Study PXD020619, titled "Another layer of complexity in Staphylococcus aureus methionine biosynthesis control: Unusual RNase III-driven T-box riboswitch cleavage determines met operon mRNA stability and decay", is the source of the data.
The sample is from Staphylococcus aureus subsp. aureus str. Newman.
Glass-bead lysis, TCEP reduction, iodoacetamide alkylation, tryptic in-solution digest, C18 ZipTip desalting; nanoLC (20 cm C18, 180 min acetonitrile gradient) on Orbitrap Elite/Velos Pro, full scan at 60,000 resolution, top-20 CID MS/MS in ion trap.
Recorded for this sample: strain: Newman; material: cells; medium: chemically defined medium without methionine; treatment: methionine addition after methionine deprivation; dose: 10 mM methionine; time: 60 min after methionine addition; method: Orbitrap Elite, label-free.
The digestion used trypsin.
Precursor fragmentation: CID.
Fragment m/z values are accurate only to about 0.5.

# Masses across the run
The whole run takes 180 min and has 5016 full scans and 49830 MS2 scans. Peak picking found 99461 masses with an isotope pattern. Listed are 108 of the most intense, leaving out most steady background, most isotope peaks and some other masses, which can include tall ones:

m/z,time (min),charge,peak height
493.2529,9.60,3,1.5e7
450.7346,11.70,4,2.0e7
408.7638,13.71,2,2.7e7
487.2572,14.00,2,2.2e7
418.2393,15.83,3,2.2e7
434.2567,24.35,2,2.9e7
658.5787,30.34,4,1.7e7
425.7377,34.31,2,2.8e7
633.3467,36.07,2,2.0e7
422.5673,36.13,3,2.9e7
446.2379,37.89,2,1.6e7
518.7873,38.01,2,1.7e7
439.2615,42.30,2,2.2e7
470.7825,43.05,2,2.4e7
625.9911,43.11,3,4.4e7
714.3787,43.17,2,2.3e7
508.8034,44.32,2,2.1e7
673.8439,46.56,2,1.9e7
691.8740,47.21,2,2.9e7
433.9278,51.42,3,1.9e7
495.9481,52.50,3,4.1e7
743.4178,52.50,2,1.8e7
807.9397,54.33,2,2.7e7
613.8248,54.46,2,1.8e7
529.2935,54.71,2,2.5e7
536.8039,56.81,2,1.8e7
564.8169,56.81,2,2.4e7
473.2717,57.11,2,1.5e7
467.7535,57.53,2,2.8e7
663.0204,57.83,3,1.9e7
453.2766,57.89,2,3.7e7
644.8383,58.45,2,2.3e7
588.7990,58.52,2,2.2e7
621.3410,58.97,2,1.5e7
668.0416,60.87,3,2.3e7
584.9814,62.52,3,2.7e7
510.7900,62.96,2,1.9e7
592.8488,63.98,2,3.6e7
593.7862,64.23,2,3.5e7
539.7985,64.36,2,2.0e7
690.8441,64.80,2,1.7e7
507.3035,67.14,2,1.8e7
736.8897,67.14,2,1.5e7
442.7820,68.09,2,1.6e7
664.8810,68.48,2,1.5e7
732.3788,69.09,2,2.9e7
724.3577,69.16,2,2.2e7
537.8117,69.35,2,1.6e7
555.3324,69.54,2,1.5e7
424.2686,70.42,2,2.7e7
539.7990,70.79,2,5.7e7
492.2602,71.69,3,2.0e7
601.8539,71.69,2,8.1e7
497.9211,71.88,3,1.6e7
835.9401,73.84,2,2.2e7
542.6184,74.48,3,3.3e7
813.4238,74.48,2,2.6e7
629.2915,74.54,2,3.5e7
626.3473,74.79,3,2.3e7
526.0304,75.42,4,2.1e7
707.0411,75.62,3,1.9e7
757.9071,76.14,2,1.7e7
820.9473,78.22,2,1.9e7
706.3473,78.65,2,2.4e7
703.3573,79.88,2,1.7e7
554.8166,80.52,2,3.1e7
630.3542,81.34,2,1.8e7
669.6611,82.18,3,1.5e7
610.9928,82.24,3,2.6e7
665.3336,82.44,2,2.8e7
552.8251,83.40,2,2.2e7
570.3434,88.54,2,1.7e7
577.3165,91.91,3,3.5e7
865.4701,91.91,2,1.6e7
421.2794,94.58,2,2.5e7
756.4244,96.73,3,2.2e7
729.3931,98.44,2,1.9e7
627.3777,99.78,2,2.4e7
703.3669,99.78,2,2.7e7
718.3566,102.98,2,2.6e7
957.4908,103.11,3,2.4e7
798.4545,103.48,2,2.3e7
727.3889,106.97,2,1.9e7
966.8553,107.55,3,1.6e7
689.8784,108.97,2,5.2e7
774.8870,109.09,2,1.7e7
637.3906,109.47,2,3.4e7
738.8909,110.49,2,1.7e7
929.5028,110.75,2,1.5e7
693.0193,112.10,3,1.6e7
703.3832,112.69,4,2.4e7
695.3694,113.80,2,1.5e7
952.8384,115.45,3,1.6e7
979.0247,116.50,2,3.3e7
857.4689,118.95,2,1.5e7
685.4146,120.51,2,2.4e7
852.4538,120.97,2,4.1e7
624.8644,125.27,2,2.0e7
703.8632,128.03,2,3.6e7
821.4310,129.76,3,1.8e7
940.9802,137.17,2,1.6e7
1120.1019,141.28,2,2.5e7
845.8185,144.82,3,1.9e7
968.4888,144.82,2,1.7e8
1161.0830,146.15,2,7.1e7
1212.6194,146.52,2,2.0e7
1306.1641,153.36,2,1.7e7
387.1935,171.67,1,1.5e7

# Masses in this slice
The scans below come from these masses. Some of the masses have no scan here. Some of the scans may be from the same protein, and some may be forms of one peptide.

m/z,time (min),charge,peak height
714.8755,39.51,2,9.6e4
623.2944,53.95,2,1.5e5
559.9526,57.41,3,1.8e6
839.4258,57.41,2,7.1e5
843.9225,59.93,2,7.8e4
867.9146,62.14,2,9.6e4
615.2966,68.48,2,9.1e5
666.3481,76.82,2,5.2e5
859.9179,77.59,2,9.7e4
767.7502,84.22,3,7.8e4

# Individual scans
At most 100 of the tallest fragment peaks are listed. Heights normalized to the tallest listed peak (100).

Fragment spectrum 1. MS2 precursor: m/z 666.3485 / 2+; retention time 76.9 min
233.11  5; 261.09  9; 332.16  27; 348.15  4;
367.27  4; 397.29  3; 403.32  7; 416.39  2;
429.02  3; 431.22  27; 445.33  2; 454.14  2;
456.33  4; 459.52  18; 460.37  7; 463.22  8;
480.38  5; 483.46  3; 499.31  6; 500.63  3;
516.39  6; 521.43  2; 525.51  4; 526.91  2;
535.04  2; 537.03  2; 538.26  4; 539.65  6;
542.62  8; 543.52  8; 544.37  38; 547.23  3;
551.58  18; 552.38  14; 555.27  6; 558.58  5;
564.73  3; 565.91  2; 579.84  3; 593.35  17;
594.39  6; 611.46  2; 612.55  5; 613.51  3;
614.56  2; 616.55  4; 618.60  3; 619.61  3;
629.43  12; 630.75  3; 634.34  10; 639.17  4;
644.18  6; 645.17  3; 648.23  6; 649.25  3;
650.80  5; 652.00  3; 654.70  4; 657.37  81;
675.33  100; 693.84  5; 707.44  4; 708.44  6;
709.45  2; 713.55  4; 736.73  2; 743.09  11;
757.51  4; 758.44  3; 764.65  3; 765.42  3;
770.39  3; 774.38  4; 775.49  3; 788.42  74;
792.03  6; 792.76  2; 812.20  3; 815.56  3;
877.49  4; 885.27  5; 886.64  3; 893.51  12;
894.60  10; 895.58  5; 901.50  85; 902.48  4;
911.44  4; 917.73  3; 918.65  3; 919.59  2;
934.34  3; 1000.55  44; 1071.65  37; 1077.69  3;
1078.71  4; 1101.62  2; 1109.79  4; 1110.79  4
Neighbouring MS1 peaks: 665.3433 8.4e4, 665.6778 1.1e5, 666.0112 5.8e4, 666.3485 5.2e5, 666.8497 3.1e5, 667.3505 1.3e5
Candidate: M(+15.99)IAVLIPDDGSGK, almost certain
Source protein: Peptide deformylase (def, P68826)
Fragment ions:
348.15,y(4)
463.22,y(5)
675.33,y(7)
788.42,y(8)
901.50,y(9)
1000.55,y(10)
1071.65,y(11)
261.09,b(2)
332.16,b(3)
431.22,b(4)
544.37,b(5)
770.39,y(8)-H2O
233.11,a(2)
403.32,a(4)
516.39,a(5)
629.43,a(6)
657.37,parent-H2O++
902.48,y(9) M+1

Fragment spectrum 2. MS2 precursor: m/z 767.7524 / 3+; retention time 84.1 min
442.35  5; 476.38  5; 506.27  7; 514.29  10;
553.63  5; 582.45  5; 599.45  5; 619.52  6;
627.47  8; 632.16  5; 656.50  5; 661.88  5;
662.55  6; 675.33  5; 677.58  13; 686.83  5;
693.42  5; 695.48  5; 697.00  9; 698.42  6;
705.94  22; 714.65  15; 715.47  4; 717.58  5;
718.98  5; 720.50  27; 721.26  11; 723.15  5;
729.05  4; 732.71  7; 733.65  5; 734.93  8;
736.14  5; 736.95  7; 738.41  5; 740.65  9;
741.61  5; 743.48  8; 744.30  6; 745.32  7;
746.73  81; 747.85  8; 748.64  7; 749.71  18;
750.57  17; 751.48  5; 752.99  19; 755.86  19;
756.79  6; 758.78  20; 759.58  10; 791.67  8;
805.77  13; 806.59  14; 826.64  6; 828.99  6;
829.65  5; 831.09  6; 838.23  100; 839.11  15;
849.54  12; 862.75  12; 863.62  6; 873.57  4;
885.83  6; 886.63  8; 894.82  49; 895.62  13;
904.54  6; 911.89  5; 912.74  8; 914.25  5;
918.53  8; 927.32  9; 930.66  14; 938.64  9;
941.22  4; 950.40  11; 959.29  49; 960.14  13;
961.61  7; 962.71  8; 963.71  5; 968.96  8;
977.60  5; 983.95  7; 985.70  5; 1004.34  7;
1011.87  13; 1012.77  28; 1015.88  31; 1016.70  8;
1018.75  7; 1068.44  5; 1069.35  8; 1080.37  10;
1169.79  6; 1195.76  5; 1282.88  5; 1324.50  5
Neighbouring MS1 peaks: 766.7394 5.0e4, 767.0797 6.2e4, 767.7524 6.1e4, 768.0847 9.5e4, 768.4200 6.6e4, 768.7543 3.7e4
Candidate: AAELELPLTKEEKETLIAM(+15.99)R, almost certain
Source protein: Peptide deformylase (def, P68826)
Fragment ions:
506.27,y(4)
720.50,y(6)
849.54,y(7)
977.60,y(8)
838.23,y(14)++
894.82,y(15)++
959.29,y(16)++
1015.88,y(17)++
677.58,y(17)+++
1080.37,y(18)++
514.29,b(5)
627.47,b(6)
938.64,b(9)
1195.76,b(11)

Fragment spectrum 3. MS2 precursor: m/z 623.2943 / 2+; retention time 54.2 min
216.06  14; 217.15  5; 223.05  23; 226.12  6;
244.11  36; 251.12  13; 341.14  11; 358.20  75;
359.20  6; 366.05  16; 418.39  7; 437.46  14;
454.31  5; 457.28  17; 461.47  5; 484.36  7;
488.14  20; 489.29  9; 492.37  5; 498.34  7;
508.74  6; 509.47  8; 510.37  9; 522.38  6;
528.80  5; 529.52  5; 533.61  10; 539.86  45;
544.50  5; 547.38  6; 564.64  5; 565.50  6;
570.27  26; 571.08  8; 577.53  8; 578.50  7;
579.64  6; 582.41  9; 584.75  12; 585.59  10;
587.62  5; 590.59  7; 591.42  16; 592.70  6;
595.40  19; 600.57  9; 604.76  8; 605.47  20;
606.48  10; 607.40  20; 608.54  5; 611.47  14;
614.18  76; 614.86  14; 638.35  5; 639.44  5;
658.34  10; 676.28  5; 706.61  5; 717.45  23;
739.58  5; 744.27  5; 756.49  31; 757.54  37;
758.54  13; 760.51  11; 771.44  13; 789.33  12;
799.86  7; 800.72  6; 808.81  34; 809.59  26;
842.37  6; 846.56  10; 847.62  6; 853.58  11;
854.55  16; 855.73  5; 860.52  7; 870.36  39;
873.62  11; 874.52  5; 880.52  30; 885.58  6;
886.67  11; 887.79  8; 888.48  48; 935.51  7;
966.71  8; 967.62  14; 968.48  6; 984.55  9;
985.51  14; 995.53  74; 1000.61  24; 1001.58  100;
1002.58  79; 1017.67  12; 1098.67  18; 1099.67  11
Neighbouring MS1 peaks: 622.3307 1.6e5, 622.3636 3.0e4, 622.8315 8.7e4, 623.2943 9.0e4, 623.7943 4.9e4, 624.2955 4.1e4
Candidate: SYDYM(+15.99)LVNPK, almost certain
Source protein: Peptide deformylase (def, P68826)
Fragment ions:
244.11,y(2)
358.20,y(3)
457.28,y(4)
570.27,y(5)
717.45,y(6)
880.52,y(7)
995.53,y(8)
498.34,y(8)++
251.12,b(2)
366.05,b(3)
676.28,b(5)
789.33,b(6)
888.48,b(7)
226.12,y(2)-H2O
658.34,b(5)-H2O
771.44,b(6)-H2O
870.36,b(7)-H2O
985.51,b(8)-NH3
223.05,a(2)
614.18,parent-H2O++
571.08,y(5) M+1

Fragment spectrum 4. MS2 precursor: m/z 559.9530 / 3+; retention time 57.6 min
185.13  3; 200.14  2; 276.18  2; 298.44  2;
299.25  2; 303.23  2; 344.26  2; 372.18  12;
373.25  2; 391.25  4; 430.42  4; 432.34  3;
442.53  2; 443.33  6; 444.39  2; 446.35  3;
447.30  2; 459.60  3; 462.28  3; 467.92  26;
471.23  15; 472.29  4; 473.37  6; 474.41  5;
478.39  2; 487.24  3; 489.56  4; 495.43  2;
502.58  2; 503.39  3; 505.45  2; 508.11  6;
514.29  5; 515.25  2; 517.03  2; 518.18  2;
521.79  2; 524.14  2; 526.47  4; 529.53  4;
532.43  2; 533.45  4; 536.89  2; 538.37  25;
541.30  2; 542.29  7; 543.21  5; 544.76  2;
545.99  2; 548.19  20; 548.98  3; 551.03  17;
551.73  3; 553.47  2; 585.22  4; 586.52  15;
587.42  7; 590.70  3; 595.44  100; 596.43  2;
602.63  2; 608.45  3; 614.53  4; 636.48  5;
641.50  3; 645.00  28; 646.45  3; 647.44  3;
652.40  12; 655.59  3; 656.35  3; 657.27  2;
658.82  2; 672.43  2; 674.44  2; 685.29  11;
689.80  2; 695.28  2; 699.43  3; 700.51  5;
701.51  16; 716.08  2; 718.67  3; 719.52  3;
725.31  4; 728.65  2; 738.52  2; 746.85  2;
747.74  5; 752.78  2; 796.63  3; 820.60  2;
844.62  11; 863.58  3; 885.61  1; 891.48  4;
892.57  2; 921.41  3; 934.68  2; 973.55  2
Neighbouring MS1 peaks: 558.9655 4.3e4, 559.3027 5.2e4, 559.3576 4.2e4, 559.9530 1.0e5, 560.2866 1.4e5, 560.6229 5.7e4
Candidate: EFLVNSQDEEIAKR, almost certain
Source protein: Peptide deformylase (def, P68826)
Fragment ions:
487.24,y(4)
538.37,y(9)++
595.44,y(10)++
645.00,y(11)++
701.51,y(12)++
372.18,b(3)-H2O
471.23,b(4)-H2O
373.25,b(3)-H2O M+1
472.29,b(4)-H2O M+1

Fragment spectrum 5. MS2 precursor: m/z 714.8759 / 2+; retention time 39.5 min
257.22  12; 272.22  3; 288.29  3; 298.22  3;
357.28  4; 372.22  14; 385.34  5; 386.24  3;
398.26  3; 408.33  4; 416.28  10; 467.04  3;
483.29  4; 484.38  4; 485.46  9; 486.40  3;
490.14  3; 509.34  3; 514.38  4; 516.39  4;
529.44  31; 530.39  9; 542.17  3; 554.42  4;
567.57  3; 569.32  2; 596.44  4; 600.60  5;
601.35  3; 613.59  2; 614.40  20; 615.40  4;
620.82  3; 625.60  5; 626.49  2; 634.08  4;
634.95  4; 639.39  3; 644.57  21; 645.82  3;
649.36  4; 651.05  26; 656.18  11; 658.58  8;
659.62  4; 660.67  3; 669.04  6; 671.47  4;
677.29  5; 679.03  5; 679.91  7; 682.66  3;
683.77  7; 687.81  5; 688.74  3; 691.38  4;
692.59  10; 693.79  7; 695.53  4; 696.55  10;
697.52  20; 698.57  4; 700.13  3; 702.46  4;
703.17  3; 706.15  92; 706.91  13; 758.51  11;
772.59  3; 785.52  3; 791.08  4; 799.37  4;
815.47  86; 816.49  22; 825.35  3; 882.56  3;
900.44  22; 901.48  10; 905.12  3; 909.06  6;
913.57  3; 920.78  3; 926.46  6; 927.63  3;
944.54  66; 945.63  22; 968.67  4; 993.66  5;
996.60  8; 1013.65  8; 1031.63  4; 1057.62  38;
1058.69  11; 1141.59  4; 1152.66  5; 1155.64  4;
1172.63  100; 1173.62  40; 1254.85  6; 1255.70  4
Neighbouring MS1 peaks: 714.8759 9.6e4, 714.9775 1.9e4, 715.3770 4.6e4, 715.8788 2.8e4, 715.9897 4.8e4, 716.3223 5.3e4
Candidate: (+57.02)-AKDIEGNDIQLR, more likely than not
Source protein: Peptide deformylase (def, P68826), if the peptide is right
Fragment ions:
288.29,y(2)
416.28,y(3)
529.44,y(4)
644.57,y(5)
758.51,y(6)
815.47,y(7)
944.54,y(8)
1057.62,y(9)
1172.63,y(10)
651.05,y(11)++
257.22,b(2)
372.22,b(3)
485.46,b(4)
614.40,b(5)
671.47,b(6)
785.52,b(7)
900.44,b(8)
1013.65,b(9)
1141.59,b(10)
398.26,y(3)-H2O
1155.64,y(10)-NH3
596.44,b(5)-H2O
996.60,b(9)-NH3
706.15,parent-H2O++
486.40,b(4) M+1
530.39,y(4) M+1
615.40,b(5) M+1
816.49,y(7) M+1
901.48,b(8) M+1
945.63,y(8) M+1
1058.69,y(9) M+1
1173.62,y(10) M+1

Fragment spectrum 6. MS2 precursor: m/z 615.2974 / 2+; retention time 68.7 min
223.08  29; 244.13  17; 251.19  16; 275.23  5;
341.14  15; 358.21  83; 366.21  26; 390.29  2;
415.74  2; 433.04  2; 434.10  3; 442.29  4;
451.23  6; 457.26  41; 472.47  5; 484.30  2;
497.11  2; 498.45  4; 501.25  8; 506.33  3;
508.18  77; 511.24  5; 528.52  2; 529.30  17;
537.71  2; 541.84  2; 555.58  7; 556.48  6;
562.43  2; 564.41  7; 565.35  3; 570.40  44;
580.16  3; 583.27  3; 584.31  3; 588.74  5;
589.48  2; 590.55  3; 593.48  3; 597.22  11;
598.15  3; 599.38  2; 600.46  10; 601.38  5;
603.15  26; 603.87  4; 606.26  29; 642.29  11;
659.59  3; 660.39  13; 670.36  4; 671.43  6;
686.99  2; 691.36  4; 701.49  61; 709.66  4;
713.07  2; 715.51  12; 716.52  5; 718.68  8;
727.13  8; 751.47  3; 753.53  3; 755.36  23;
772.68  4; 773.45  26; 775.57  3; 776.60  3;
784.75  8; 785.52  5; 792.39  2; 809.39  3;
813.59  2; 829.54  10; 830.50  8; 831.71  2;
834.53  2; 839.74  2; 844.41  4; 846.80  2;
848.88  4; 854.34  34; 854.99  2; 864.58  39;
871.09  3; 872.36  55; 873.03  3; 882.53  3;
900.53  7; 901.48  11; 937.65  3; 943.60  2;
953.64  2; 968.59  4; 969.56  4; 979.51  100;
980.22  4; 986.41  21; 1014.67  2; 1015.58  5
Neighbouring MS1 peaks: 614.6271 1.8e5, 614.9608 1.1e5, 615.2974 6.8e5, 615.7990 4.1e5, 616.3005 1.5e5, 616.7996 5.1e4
Relative to scan 3, this peptide measures about 15.99 Da lighter. Shared peaks include that scan's b(2), b(3), y(2), y(3), y(4) and y(5). Shifted by that mass: scan 3's b(5) to 660.39, b(6) to 773.45, b(7) to 872.36, y(6) to 701.49, y(7) to 864.58.
Candidate: SYDYMLVNPK, almost certain
Source protein: Peptide deformylase (def, P68826)
Fragment ions:
244.13,y(2)
358.21,y(3)
457.26,y(4)
570.40,y(5)
701.49,y(6)
864.58,y(7)
979.51,y(8)
251.19,b(2)
366.21,b(3)
529.30,b(4)
660.39,b(5)
773.45,b(6)
872.36,b(7)
986.41,b(8)
341.14,y(3)-NH3
511.24,b(4)-H2O
642.29,b(5)-H2O
755.36,b(6)-H2O
854.34,b(7)-H2O
969.56,b(8)-NH3
223.08,a(2)
501.25,a(4)
606.26,parent-H2O++

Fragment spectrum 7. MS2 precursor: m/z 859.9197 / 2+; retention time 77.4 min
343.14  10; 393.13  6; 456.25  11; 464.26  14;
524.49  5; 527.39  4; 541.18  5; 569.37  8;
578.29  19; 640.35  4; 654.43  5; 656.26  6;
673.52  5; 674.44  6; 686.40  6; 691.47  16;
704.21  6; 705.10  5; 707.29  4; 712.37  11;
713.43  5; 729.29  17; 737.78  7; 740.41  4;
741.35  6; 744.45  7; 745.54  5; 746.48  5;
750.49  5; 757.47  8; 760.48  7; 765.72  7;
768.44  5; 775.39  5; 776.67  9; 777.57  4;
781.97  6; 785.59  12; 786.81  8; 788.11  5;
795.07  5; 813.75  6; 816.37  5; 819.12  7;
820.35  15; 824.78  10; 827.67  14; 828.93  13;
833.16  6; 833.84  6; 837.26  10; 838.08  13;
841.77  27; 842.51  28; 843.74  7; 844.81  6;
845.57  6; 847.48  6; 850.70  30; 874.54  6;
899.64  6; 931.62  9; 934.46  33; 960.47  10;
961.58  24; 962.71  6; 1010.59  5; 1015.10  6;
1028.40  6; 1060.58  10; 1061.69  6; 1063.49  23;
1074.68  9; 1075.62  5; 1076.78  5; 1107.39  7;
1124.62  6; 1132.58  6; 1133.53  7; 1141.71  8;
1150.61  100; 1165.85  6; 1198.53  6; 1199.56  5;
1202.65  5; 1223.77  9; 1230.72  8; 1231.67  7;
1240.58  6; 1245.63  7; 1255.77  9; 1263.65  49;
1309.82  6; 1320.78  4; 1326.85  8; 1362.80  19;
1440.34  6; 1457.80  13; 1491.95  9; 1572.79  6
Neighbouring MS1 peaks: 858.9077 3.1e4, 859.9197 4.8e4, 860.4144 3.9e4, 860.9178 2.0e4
Candidate: INEVLSENELNAMDK, almost certain
Source protein: Methionyl-tRNA formyltransferase (fmt, A0A380DYN4)
Fragment ions:
393.13,y(3)
464.26,y(4)
578.29,y(5)
691.47,y(6)
820.35,y(7)
934.46,y(8)
1063.49,y(9)
1150.61,y(10)
1263.65,y(11)
1362.80,y(12)
1491.95,y(13)
456.25,b(4)
569.37,b(5)
785.59,b(7)
899.64,b(8)
1028.40,b(9)
1141.71,b(10)
1255.77,b(11)
1326.85,b(12)
1457.80,b(13)
1572.79,b(14)
674.44,y(6)-NH3
1132.58,y(10)-H2O
1133.53,y(10)-NH3
1245.63,y(11)-H2O
768.44,b(7)-NH3
1010.59,b(9)-H2O
1124.62,b(10)-NH3
1309.82,b(12)-NH3
757.47,a(7)
850.70,parent-H2O++

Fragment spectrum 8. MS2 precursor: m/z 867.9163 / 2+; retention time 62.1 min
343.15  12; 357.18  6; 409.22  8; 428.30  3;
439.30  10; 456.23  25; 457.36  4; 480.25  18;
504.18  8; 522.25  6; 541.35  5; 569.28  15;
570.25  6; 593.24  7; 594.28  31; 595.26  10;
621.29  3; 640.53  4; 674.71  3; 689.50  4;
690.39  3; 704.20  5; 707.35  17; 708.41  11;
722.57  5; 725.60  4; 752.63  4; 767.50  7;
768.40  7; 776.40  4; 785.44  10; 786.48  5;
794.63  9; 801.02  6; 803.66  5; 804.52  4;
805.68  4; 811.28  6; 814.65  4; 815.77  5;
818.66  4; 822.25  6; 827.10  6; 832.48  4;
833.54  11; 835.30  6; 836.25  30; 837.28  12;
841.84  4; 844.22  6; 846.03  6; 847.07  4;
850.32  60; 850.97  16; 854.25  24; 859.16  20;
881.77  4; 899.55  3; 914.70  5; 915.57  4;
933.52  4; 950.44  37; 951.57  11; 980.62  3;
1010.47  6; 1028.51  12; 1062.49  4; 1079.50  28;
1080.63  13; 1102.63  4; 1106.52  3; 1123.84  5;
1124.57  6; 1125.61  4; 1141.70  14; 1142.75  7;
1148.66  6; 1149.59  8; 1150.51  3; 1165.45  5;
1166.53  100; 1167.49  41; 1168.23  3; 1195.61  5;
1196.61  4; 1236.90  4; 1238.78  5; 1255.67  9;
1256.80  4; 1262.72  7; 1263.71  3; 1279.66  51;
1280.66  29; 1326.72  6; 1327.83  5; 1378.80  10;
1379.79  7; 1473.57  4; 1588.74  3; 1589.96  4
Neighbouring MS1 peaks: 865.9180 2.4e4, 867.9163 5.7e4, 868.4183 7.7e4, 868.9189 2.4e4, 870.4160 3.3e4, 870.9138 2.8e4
Compared with scan 7, this peptide measures about 15.99 Da heavier. Shared peaks include that scan's b(4), b(5), b(7), b(8), b(9), b(10), b(11) and b(12). Moved by the same mass: that scan's b(14) to 1588.74, y(3) to 409.22, y(4) to 480.25, y(5) to 594.28, y(6) to 707.35.
Candidate: INEVLSENELNAM(+15.99)DK, almost certain
Source protein: Methionyl-tRNA formyltransferase (fmt, A0A380DYN4)
Fragment ions:
409.22,y(3)
480.25,y(4)
594.28,y(5)
707.35,y(6)
836.25,y(7)
950.44,y(8)
1079.50,y(9)
1166.53,y(10)
1279.66,y(11)
1378.80,y(12)
357.18,b(3)
456.23,b(4)
569.28,b(5)
785.44,b(7)
899.55,b(8)
1028.51,b(9)
1141.70,b(10)
1255.67,b(11)
1326.72,b(12)
1588.74,b(14)
1062.49,y(9)-NH3
1149.59,y(10)-NH3
439.30,b(4)-NH3
767.50,b(7)-H2O
768.40,b(7)-NH3
1010.47,b(9)-H2O
1124.57,b(10)-NH3
428.30,a(4)
541.35,a(5)
859.16,parent-H2O++
457.36,b(4) M+1
570.25,b(5) M+1
595.26,y(5) M+1
786.48,b(7) M+1
837.28,y(7) M+1
951.57,y(8) M+1
1080.63,y(9) M+1
1125.61,b(10)-NH3 M+1
1142.75,b(10) M+1
1150.51,y(10)-NH3 M+1
1167.49,y(10) M+1
1256.80,b(11) M+1
1280.66,y(11) M+1
1327.83,b(12) M+1
1379.79,y(12) M+1

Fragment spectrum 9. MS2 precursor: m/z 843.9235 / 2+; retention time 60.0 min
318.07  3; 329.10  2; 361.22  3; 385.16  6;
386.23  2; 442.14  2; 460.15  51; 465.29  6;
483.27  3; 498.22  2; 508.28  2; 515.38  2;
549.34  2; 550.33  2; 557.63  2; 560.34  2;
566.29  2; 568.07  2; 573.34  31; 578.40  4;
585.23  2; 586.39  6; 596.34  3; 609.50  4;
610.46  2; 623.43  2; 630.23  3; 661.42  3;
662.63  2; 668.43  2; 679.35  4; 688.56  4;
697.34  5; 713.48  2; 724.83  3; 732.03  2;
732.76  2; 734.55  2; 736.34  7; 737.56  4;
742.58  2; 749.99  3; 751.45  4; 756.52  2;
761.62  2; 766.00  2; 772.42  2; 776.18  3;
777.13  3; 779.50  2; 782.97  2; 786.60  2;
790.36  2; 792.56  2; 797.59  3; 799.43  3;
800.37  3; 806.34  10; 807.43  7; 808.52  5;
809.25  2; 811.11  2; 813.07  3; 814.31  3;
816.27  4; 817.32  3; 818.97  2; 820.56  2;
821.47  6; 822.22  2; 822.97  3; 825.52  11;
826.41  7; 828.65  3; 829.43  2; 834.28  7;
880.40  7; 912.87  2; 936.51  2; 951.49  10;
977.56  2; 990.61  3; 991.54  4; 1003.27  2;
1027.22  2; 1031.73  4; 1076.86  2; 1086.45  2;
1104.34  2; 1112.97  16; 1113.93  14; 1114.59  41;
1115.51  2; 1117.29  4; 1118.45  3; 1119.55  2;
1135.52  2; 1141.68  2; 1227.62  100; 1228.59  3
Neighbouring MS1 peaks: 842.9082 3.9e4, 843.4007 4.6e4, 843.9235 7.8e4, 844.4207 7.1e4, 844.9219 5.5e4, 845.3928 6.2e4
Candidate: IVSHSVQEAYLPTGEG, almost certain
Source protein: Peptide deformylase (def, P68826)
Fragment ions:
460.15,y(5)
573.34,y(6)
736.34,y(7)
623.43,b(6)
751.45,b(7)
880.40,b(8)
951.49,b(9)
1114.59,b(10)
1227.62,b(11)
806.34,b(15)++
1115.51,b(10) M+1
1228.59,b(11) M+1

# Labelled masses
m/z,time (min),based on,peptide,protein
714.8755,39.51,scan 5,(+57.02)-AKDIEGNDIQLR (uncertain),"def, if the peptide is right"
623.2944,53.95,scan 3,SYDYM(+15.99)LVNPK,def
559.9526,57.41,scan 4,EFLVNSQDEEIAKR,def
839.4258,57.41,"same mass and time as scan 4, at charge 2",EFLVNSQDEEIAKR,def
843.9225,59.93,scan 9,IVSHSVQEAYLPTGEG,def
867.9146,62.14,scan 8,INEVLSENELNAM(+15.99)DK,fmt
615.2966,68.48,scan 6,SYDYMLVNPK,def
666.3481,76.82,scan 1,M(+15.99)IAVLIPDDGSGK,def
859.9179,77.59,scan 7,INEVLSENELNAMDK,fmt
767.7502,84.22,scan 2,AAELELPLTKEEKETLIAM(+15.99)R,def

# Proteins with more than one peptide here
- Scans 1, 2, 3, 4, 6 and 9: 5 peptides of Peptide deformylase (def, P68826). These scans cover residues 19-52 and 72-110 of its 183 residues. Scan 5 may belong here too.